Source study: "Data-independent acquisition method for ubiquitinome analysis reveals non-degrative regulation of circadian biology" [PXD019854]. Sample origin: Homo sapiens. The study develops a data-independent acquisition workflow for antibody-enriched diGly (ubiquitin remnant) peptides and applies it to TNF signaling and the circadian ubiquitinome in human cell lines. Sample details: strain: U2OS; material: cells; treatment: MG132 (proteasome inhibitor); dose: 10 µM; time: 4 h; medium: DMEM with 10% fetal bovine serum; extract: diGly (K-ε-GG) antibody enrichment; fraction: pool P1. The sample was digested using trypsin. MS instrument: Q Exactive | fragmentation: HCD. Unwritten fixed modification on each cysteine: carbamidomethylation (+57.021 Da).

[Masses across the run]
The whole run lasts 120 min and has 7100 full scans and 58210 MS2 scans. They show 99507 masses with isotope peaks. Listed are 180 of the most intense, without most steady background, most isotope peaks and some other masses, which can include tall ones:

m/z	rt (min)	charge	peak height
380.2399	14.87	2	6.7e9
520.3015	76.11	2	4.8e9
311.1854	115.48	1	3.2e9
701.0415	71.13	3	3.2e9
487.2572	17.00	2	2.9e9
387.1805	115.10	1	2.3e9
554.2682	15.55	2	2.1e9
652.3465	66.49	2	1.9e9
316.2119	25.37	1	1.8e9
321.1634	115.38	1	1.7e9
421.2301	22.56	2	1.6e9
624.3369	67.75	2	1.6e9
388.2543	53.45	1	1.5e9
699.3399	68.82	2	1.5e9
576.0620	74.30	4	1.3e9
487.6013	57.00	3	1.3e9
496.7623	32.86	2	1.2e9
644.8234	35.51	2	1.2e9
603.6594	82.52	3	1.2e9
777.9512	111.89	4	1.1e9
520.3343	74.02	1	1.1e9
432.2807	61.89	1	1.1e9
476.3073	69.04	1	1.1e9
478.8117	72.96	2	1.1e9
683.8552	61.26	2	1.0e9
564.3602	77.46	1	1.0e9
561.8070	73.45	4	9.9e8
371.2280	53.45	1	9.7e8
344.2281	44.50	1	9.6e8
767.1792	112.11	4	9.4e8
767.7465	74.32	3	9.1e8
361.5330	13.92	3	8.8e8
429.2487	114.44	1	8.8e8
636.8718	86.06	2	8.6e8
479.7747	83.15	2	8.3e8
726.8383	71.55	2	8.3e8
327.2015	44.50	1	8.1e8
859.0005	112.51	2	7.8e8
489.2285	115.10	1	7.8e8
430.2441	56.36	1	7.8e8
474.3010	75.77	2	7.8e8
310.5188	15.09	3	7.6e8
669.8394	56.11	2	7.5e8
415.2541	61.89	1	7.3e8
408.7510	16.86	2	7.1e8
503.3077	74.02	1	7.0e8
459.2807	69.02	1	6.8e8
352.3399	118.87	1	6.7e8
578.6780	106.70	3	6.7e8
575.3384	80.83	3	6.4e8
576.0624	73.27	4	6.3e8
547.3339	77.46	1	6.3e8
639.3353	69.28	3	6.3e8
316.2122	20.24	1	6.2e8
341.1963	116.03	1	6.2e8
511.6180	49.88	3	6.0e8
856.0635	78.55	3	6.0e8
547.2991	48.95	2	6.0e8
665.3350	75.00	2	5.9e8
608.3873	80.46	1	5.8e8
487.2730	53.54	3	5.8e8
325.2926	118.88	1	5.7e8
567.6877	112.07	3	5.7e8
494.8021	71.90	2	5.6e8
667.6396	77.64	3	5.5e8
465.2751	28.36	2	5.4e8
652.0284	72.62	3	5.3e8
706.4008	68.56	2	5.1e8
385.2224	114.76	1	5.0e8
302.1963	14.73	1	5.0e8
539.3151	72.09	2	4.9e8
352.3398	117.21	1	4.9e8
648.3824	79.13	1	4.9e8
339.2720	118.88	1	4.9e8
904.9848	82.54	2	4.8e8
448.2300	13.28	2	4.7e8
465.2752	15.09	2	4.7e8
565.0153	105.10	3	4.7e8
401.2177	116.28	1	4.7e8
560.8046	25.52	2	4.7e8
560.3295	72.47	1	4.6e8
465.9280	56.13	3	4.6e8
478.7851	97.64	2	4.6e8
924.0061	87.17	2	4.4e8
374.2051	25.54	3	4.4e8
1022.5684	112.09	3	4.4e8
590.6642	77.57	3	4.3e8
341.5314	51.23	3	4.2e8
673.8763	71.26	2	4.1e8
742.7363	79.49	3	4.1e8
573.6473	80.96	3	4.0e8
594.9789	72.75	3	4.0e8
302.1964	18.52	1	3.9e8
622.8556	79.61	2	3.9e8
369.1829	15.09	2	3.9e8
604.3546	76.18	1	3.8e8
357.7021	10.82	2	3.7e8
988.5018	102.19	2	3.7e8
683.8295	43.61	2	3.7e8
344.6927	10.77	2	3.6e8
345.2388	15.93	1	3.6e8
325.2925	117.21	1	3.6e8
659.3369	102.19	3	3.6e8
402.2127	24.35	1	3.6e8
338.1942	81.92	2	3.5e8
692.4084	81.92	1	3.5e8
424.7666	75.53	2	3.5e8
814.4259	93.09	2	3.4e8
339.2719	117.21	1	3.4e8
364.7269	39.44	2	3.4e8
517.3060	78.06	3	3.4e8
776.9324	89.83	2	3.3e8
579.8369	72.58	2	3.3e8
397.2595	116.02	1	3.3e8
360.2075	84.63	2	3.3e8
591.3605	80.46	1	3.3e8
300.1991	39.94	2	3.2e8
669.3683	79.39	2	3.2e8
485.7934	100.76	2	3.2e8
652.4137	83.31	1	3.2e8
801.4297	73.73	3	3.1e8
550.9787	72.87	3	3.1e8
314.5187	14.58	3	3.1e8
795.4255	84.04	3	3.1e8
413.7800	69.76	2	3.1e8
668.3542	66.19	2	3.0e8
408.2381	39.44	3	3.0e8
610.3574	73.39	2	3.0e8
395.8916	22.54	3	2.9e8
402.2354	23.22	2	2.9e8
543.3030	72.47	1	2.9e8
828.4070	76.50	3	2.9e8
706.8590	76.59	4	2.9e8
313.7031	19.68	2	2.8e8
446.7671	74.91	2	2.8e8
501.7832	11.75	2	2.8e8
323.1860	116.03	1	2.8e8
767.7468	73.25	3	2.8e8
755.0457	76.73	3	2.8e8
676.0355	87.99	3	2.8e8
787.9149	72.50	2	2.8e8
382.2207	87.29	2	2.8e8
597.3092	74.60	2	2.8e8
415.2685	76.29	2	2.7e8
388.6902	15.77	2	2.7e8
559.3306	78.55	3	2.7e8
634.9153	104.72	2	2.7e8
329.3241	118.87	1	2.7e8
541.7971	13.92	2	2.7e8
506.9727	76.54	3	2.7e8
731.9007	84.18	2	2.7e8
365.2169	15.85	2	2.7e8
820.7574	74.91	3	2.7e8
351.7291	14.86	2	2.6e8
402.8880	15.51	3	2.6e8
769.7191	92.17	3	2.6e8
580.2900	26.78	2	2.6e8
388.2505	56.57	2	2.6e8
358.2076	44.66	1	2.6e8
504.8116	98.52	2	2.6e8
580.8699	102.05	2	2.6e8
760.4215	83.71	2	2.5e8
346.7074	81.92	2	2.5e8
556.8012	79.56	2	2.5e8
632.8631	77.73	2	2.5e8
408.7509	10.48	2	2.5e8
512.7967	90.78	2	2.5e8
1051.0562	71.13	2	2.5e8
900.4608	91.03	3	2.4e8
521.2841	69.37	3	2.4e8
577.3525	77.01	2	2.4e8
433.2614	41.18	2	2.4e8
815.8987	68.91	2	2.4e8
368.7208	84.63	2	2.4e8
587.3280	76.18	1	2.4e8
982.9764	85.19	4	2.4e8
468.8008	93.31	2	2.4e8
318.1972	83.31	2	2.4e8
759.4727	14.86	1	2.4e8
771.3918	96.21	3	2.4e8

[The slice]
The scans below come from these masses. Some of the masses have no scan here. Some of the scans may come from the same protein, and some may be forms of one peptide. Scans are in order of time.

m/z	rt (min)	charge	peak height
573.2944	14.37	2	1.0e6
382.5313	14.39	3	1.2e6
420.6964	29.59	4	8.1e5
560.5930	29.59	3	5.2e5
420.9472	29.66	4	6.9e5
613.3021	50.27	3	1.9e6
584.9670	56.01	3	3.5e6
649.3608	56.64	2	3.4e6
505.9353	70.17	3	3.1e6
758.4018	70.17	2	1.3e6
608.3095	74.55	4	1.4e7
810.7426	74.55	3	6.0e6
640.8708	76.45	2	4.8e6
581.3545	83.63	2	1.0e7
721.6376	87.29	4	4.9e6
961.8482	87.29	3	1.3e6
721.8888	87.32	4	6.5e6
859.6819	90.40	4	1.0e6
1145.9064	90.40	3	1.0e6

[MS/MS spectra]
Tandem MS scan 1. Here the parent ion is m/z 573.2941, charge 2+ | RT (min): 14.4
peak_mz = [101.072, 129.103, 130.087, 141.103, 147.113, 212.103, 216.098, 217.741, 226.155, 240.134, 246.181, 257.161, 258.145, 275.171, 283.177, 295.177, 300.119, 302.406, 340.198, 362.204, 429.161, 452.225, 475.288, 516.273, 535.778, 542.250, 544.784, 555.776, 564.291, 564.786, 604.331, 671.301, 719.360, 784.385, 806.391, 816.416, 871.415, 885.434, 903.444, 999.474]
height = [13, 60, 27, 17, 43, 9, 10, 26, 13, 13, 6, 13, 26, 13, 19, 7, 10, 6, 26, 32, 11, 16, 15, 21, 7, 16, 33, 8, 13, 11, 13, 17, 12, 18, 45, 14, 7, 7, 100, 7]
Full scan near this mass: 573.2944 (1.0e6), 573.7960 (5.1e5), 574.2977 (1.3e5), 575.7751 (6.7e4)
Best match: K[GG]PSDELSQK
Confidence: 99%
From: Sacsin (SACS, Q9NZJ4)
Peak identities:
Q immonium	101.072
y1-18	129.103
y1-17	130.087
y1	147.113
internal SQ	216.098
y2-18	257.161
y2-17	258.145
y2	275.171
internal PSD	300.119
b2	340.198
y3	362.204
internal PSDE	429.161
y8^2+	452.225
y4	475.288
internal PSDEL	542.250
precursor-18^2+	564.291
precursor-17^2+	564.786
y5	604.331
b5	671.301
y6	719.360
b6	784.385
y7	806.391
b7	871.415
y8-18	885.434
y8	903.444
b8	999.474

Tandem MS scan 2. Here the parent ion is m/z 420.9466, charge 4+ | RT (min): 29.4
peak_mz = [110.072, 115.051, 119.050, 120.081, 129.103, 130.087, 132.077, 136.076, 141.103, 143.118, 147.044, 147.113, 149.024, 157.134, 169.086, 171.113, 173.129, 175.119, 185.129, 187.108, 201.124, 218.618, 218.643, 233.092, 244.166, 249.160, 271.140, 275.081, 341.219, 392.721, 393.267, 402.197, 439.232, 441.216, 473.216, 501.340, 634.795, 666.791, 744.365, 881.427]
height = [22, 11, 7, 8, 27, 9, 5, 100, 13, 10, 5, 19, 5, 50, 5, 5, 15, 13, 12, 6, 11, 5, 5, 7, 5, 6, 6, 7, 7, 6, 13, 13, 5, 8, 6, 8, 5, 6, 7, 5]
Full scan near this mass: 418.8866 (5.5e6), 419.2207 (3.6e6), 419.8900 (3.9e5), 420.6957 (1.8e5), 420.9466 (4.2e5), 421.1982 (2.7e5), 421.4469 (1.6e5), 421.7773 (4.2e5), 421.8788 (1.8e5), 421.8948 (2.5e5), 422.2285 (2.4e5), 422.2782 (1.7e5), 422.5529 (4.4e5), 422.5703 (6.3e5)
Best match: ALYNCIHEDM[Oxidation]K[GG]R via the M+1 peak
Confidence: 30%
From: Sacsin (SACS, Q9NZJ4), if the peptide is right
Peak identities:
H immonium	110.072
Y immonium	136.076
a2	157.134
y1	175.119
b2	185.129
internal NC	275.081
y6-64^2+	441.216
y6^2+	473.216
y9-64^2+	634.795
y9^2+	666.791
y5-64	744.365
y6-64	881.427

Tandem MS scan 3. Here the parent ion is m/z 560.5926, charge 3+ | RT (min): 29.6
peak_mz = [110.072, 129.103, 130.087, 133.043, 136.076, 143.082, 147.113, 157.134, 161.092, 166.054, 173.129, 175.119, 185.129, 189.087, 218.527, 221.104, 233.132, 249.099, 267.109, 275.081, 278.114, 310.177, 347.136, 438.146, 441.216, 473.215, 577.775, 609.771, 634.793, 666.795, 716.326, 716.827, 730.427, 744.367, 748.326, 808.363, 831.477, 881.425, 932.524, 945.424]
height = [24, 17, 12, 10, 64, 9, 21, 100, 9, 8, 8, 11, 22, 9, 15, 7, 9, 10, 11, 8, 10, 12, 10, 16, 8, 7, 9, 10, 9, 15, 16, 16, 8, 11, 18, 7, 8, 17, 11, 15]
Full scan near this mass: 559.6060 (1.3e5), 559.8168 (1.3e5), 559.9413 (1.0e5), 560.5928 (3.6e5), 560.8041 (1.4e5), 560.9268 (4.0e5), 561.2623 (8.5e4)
Best match: ALYNCIHEDM[Oxidation]K[GG]R
Confidence: 99%
From: Sacsin (SACS, Q9NZJ4)
Peak identities:
H immonium	110.072
C(cam) immonium	133.043
Y immonium	136.076
a2	157.134
y1	175.119
b2	185.129
internal HE-18	249.099
internal HE	267.109
internal NC	275.081
internal YN	278.114
internal YNC	438.146
y6-64^2+	441.216
y6^2+	473.215
y8-64^2+	577.775
y8^2+	609.771
y9-64^2+	634.793
y9^2+	666.795
y10-64^2+	716.326
y10-64^2+ isotope	716.827
y5-64	744.367
y10^2+	748.326
y5	808.363
y6-64	881.425
y6	945.424

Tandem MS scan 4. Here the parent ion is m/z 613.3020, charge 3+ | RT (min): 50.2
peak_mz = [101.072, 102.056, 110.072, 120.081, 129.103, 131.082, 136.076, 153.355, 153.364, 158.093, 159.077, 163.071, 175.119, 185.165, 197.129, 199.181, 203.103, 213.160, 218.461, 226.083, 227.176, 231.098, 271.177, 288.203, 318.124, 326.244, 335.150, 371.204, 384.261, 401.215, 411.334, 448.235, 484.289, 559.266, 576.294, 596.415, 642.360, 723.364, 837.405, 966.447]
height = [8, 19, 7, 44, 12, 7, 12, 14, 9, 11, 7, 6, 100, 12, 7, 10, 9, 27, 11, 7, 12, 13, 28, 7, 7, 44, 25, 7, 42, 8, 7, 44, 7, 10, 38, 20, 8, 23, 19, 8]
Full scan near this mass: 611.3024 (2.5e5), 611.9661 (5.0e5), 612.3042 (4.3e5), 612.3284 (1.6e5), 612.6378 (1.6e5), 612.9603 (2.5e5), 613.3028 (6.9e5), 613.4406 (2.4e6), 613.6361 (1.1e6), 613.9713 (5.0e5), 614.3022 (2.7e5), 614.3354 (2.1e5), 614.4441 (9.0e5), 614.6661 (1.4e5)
Best match: GTK[GG]QITEENFQLCR
Confidence: 99%
From: Sacsin (SACS, Q9NZJ4)
Peak identities:
Q immonium	101.072
E immonium	102.056
F immonium	120.081
a2	131.082
y1-17	158.093
b2	159.077
y1	175.119
internal TE-28	203.103
internal TE	231.098
y2-17	318.124
y2	335.150
internal K[GG]Q	371.204
b3	401.215
y3	448.235
internal K[GG]QI	484.289
y4-17	559.266
y4	576.294
b5	642.360
y5	723.364
y6	837.405
y7	966.447

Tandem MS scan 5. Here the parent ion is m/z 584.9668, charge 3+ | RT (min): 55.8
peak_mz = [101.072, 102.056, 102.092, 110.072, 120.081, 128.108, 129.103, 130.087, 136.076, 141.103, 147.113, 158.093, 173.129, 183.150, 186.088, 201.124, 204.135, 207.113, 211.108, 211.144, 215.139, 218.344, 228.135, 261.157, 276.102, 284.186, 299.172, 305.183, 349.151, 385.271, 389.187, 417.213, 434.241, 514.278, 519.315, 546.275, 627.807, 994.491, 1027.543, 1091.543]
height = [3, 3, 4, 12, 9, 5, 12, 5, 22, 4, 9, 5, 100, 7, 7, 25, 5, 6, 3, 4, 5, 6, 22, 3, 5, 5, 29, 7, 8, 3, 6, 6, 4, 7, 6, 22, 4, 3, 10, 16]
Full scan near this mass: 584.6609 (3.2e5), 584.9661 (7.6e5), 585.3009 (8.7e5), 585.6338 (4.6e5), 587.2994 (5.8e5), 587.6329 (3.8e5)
Best match: SILNAYPSEK[GG]EM[Oxidation]LK
Confidence: 90%
From: Sacsin (SACS, Q9NZJ4)
Peak identities:
E immonium	102.056
y1-18	129.103
y1-17	130.087
Y immonium	136.076
y1	147.113
internal NA-28	158.093
a2	173.129
internal NA	186.088
b2	201.124
internal LN	228.135
internal LNA	299.172
internal NAY	349.151
y8-64^2+	514.278
y8^2+	546.275
y9^2+	627.807
y7	994.491
y8-64	1027.543
y8	1091.543

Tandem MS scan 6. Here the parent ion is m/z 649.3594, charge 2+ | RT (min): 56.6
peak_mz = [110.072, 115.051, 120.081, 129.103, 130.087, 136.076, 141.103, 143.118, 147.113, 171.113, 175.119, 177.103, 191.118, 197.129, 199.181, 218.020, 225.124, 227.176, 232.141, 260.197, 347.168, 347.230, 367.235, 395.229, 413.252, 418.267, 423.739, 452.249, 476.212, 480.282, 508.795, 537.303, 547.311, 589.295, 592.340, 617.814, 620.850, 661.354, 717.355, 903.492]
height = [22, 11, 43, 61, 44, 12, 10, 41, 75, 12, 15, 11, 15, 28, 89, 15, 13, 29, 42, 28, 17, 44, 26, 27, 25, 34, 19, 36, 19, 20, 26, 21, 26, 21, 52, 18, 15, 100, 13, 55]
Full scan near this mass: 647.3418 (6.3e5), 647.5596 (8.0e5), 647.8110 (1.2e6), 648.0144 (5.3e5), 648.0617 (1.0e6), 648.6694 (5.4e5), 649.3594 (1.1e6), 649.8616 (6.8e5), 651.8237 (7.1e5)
Best match: [Gln->pyro-Glu]-QIGLK[GG]NEASLK
Confidence: 99%
From: Sacsin (SACS, Q9NZJ4)
Peak identities:
y1-18	129.103
y1-17	130.087
internal IG-28	143.118
y1	147.113
internal IG	171.113
a2	197.129
b2	225.124
y2	260.197
y3	347.230
a4	367.235
b4	395.229
internal GLK[GG]	413.252
y4	418.267
y7^2+	452.249
y8^2+	508.795
y9^2+	537.303
y5	547.311
y6	661.354
y7	903.492

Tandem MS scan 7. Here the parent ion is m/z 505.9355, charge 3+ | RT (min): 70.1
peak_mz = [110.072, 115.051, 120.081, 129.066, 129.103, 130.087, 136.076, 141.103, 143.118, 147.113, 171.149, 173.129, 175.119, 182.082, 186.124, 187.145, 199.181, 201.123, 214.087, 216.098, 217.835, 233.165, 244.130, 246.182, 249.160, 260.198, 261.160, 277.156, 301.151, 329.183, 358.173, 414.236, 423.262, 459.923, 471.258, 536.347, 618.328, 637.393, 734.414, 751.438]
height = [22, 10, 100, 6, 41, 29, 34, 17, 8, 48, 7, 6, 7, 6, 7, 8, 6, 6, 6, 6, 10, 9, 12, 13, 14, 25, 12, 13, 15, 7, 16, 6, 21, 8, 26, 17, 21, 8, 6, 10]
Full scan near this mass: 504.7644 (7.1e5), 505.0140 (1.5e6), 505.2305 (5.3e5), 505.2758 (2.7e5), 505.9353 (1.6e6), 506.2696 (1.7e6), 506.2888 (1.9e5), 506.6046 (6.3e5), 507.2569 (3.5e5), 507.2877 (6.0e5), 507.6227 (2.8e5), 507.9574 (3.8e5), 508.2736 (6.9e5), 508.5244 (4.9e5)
Best match: K[GG]DLFM[Oxidation]NTLYLK
Confidence: 99%
From: Sacsin (SACS, Q9NZJ4)
Peak identities:
F immonium	120.081
y1-18	129.103
y1-17	130.087
Y immonium	136.076
y1	147.113
internal NT	216.098
internal LF-28	233.165
internal LY-28	249.160
y2	260.198
internal LF	261.160
internal LY	277.156
b4-17^2+	301.151
internal NTL	329.183
b2	358.173
y3	423.262
b3	471.258
y4	536.347
b4	618.328
y5	637.393
y6-17	734.414
y6	751.438

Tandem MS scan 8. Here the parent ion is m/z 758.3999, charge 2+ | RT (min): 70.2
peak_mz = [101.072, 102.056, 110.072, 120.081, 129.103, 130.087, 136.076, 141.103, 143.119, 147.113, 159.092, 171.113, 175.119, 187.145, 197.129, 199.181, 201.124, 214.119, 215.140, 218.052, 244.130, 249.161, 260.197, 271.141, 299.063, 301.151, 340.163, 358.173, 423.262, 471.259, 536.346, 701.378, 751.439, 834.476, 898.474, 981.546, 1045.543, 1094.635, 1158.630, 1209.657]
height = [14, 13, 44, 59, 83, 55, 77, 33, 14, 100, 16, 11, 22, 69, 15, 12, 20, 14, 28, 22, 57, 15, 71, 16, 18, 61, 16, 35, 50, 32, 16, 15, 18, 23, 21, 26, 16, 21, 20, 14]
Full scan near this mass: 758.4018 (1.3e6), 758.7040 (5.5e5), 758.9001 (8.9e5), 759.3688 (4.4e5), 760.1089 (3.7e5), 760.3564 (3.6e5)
The same neutral mass as scan 7, in a different charge state and at about the same time. Recurring here: scan 7's b2, b3, y1, y2, y3, y4 and y6.
Best match: K[GG]DLFM[Oxidation]NTLYLK
Confidence: 99%
From: Sacsin (SACS, Q9NZJ4)
Peak identities:
F immonium	120.081
y1-18	129.103
y1-17	130.087
Y immonium	136.076
y1	147.113
internal TL-28	187.145
internal TL-18	197.129
internal TL	215.140
y2	260.197
b2-18	340.163
b2	358.173
y3	423.262
b3	471.259
y4	536.346
y6	751.439
y7-64	834.476
y7	898.474
y8-64	981.546
y8	1045.543
y9-64	1094.635
y9	1158.630
y10-64	1209.657

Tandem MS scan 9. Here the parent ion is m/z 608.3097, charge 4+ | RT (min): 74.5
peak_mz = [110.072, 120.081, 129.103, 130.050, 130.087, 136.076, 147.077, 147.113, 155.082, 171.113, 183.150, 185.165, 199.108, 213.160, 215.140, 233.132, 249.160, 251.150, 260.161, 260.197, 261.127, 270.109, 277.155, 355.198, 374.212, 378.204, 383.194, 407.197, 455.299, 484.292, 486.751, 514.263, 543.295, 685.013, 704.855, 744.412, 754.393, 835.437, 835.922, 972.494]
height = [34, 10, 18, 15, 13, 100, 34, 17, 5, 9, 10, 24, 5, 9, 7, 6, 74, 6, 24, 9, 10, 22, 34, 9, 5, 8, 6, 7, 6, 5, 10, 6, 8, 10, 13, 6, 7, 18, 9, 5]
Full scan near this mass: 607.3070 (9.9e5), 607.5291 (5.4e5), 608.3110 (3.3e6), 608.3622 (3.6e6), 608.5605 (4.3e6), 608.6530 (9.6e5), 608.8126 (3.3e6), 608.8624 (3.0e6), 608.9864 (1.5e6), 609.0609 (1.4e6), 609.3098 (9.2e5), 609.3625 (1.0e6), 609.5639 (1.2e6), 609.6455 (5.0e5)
Best match: YLTPGDIYVHADLHGATSCVIK
Confidence: 90%
From: Ribosome quality control complex subunit NEMF (NEMF, O60524)
Peak identities:
H immonium	110.072
y1-18	129.103
y1-17	130.087
Y immonium	136.076
y1	147.113
internal PG	155.082
internal TP-28	171.113
internal VI-28	185.165
internal TP	199.108
internal VI	213.160
internal LT	215.140
a2	249.160
internal LH	251.150
y2	260.197
internal PGD	270.109
b2	277.155
b3	378.204
internal PGDI	383.194
y9^2+	486.751
b5-18	514.263
y10^2+	543.295
y19^3+	685.013
y13^2+	704.855
y14^2+	754.393
y8	835.437
y15^2+	835.922
y9	972.494

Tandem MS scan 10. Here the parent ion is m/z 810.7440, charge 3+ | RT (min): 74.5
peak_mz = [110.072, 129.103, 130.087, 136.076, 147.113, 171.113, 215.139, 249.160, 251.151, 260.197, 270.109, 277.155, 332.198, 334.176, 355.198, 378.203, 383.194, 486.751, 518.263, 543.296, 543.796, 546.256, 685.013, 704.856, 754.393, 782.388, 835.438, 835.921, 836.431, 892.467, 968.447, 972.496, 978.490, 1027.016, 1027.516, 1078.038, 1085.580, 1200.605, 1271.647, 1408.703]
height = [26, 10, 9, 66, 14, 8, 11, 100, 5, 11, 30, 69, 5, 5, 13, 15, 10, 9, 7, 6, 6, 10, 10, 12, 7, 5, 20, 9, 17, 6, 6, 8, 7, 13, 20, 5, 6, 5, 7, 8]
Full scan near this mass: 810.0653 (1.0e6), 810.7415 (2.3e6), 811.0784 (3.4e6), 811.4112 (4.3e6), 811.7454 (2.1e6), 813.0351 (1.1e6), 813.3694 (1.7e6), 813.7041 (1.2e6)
The same neutral mass as scan 9, in a different charge state and at about the same time. Recurring here: scan 9's y8, y9, y9^2+, y10^2+, y13^2+, y14^2+, y15^2+ and y19^3+.
Best match: YLTPGDIYVHADLHGATSCVIK
Confidence: 99%
From: Ribosome quality control complex subunit NEMF (NEMF, O60524)
Peak identities:
H immonium	110.072
y1-18	129.103
y1-17	130.087
Y immonium	136.076
y1	147.113
internal LT	215.139
a2	249.160
internal LH	251.151
y2	260.197
internal PGD	270.109
b2	277.155
b3	378.203
internal PGDI	383.194
y9^2+	486.751
y10^2+	543.296
y10^2+ isotope	543.796
internal PGDIY	546.256
y19^3+	685.013
y13^2+	704.856
y14^2+	754.393
y8	835.438
y15^2+	835.921
y16^2+	892.467
y9	972.496
y18^2+	978.490
y19^2+	1027.016
y19^2+ isotope	1027.516
y10	1085.580
y11	1200.605
y12	1271.647
y13	1408.703

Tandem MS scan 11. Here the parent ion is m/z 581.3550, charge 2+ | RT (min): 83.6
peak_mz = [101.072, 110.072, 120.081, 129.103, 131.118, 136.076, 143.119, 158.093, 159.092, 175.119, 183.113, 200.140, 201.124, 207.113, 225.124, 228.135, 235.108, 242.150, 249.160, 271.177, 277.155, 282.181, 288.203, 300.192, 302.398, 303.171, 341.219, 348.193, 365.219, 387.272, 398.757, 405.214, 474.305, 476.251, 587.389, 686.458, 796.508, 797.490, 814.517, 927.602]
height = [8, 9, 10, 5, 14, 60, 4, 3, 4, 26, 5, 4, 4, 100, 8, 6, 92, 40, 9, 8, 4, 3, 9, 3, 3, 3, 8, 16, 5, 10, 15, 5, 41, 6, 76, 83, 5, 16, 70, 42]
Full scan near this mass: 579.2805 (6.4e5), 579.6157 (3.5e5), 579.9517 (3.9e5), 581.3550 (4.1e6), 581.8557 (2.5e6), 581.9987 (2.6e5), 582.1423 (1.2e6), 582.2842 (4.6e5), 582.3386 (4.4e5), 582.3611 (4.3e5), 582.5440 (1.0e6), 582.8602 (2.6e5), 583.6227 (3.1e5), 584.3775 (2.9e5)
Best match: AYLQVLSVLR
Confidence: 99%
From: Sacsin (SACS, Q9NZJ4)
Peak identities:
Q immonium	101.072
Y immonium	136.076
y1-17	158.093
y1	175.119
internal LS-18	183.113
internal QV-28	200.140
internal LS	201.124
a2	207.113
internal QV	228.135
b2	235.108
internal LQ	242.150
internal YL-28	249.160
y2-17	271.177
internal YL	277.155
internal VLS-18	282.181
y2	288.203
internal VLS	300.192
internal LQV	341.219
b3	348.193
y3	387.272
y7-18^2+	398.757
internal YLQ	405.214
y4	474.305
b4	476.251
y5	587.389
y6	686.458
y7-18	796.508
y7-17	797.490
y7	814.517
y8	927.602

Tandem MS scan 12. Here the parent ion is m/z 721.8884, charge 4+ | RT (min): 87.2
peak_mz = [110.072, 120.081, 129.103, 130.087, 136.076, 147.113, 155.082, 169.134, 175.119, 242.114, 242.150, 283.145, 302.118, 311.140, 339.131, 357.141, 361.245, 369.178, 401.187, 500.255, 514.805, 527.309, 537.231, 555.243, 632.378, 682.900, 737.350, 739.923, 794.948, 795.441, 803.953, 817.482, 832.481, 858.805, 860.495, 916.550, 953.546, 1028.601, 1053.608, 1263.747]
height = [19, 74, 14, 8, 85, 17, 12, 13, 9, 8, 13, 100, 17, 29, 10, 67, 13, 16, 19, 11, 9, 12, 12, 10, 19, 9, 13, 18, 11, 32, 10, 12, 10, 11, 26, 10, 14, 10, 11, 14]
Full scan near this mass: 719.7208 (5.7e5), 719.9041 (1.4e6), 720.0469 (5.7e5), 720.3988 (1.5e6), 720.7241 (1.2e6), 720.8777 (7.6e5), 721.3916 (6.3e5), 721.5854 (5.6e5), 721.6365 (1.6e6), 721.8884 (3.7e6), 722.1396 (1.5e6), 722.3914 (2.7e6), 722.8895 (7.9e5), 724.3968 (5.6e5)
Best match: YFPGSDPTLSVLQNTPIHVVK[GG]DTLK via the M+1 peak
Confidence: 99%
From: Sacsin (SACS, Q9NZJ4)
Peak identities:
H immonium	110.072
F immonium	120.081
y1-18	129.103
y1-17	130.087
Y immonium	136.076
y1	147.113
internal PG	155.082
internal PGS	242.114
internal LQ	242.150
a2	283.145
b2	311.140
internal PGSD	357.141
y3	361.245
y8^2+	527.309
internal PGSDPT	555.243
y10^2+	632.378
y11^2+	682.900
y12^2+	739.923
y13-18^2+	794.948
y13-17^2+	795.441
y13^2+	803.953
y6	817.482
y14^2+	860.495
y7	916.550
y16^2+	953.546
y8	1053.608
y10	1263.747

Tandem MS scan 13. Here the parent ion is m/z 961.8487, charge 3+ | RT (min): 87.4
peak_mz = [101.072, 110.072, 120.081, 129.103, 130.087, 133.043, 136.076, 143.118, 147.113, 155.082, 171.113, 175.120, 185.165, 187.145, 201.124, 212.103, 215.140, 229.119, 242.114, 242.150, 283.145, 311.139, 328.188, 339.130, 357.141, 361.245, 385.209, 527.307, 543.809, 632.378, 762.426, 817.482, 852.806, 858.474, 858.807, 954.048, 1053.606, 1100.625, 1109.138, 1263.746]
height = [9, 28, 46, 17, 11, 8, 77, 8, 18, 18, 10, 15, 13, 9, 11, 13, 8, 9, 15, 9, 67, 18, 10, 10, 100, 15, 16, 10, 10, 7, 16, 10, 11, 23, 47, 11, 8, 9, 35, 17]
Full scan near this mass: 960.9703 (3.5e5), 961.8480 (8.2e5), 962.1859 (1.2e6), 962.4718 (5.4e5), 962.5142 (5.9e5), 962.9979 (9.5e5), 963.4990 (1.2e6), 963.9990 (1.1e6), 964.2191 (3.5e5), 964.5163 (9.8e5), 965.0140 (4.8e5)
Best match: YFPGSDPTLSVLQNTPIHVVK[GG]DTLK
Confidence: 90%
From: Sacsin (SACS, Q9NZJ4)
Peak identities:
Q immonium	101.072
H immonium	110.072
F immonium	120.081
y1-18	129.103
y1-17	130.087
Y immonium	136.076
y1	147.113
internal PG	155.082
internal TL-28	187.145
internal LS	201.124
internal TL	215.140
internal PGS	242.114
internal LQ	242.150
a2	283.145
b2	311.139
internal PGSD	357.141
y3	361.245
y8^2+	527.307
y10^2+	632.378
y6	817.482
y23^3+	858.474
y23^3+ isotope	858.807
y8	1053.606
y19-17^2+	1100.625
y19^2+	1109.138
y10	1263.746

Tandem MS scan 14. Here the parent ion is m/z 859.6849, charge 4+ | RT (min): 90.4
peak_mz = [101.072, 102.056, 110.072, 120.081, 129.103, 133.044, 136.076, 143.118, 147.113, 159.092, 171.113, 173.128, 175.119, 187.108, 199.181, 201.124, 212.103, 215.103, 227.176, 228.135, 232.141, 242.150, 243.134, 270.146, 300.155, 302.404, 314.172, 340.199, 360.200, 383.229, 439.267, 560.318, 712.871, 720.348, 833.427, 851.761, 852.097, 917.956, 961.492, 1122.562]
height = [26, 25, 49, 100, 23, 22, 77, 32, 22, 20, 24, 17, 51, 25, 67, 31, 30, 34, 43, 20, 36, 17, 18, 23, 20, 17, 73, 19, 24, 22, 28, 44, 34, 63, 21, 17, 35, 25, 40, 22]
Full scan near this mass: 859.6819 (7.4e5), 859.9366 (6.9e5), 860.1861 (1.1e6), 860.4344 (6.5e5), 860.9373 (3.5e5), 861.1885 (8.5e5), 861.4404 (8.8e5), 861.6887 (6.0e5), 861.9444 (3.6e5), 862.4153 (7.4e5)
Best match: LLSSILEEQLDEETPK[GG]VCQFGALCSLQGR via the M+1 peak
Confidence: 90%
From: Sacsin (SACS, Q9NZJ4)
Peak identities:
Q immonium	101.072
E immonium	102.056
F immonium	120.081
C(cam) immonium	133.044
internal LS-28	173.128
y1	175.119
a2	199.181
internal LS	201.124
b2	227.176
y2	232.141
internal QL	242.150
internal LE	243.134
internal PK[GG]	340.199
y3	360.200
b4-18	383.229
internal PK[GG]V	439.267
y5	560.318
y6	720.348
y7	833.427
y15^2+	917.956
y9	961.492

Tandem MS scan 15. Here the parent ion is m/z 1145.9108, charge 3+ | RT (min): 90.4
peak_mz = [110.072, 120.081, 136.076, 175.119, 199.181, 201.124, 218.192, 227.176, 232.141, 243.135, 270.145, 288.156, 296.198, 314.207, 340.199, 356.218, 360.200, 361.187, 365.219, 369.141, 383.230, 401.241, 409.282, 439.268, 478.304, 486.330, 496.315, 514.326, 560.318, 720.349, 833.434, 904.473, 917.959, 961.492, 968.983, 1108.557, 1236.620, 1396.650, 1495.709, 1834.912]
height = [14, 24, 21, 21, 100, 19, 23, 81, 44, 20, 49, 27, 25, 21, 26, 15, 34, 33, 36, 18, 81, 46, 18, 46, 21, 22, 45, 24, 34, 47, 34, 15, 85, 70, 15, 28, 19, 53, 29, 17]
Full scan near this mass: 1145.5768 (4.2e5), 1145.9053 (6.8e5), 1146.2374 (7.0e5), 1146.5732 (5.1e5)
Best match: LLSSILEEQLDEETPK[GG]VCQFGALCSLQGR via the M+1 peak
Confidence: 98%
From: Sacsin (SACS, Q9NZJ4)
Peak identities:
F immonium	120.081
y1	175.119
a2	199.181
internal LS	201.124
b2	227.176
y2	232.141
internal LE	243.135
internal LSS-18	270.145
internal LSS	288.156
b3-18	296.198
b3	314.207
internal PK[GG]	340.199
internal ILE	356.218
y3	360.200
b4-18	383.230
b4	401.241
internal PK[GG]V	439.268
a5	486.330
b5-18	496.315
b5	514.326
y5	560.318
y6	720.349
y7	833.434
y8	904.473
y15^2+	917.959
y9	961.492
y10	1108.557
y11	1236.620
y12	1396.650
y13	1495.709
y15	1834.912

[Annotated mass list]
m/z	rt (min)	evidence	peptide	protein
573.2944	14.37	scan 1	K[GG]PSDELSQK	SACS
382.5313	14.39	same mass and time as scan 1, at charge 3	K[GG]PSDELSQK	SACS
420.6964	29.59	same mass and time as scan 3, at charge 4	ALYNCIHEDM[Oxidation]K[GG]R	SACS
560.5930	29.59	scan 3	ALYNCIHEDM[Oxidation]K[GG]R	SACS
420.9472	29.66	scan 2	ALYNCIHEDM[Oxidation]K[GG]R via the M+1 peak (only a guess)	SACS, if the peptide is right
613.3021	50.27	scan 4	GTK[GG]QITEENFQLCR	SACS
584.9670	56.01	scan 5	SILNAYPSEK[GG]EM[Oxidation]LK	SACS
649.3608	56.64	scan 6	[Gln->pyro-Glu]-QIGLK[GG]NEASLK	SACS
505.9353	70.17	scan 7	K[GG]DLFM[Oxidation]NTLYLK	SACS
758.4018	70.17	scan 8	K[GG]DLFM[Oxidation]NTLYLK	SACS
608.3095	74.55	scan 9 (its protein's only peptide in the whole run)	YLTPGDIYVHADLHGATSCVIK	NEMF (rests on one peptide)
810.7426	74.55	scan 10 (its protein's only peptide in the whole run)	YLTPGDIYVHADLHGATSCVIK	NEMF (rests on one peptide)
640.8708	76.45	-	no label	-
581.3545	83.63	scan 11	AYLQVLSVLR	SACS
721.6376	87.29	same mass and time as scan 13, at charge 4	YFPGSDPTLSVLQNTPIHVVK[GG]DTLK	SACS
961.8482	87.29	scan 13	YFPGSDPTLSVLQNTPIHVVK[GG]DTLK	SACS
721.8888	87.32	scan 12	YFPGSDPTLSVLQNTPIHVVK[GG]DTLK via the M+1 peak	SACS
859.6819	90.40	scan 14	LLSSILEEQLDEETPK[GG]VCQFGALCSLQGR via the M+1 peak	SACS
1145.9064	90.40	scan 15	LLSSILEEQLDEETPK[GG]VCQFGALCSLQGR via the M+1 peak	SACS

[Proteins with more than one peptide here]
- Scans 1, 3, 4, 5, 6, 7, 8, 11, 12, 13, 14 and 15: 9 peptides of Sacsin (SACS, Q9NZJ4). These scans cover residues 1089-1099, 1803-1811, 1920-1929, 2412-2425, 2534-2547, 2933-2957, 2980-2991, 3185-3195 and 3973-4001 of its 4579 residues. Scan 2 may belong here too.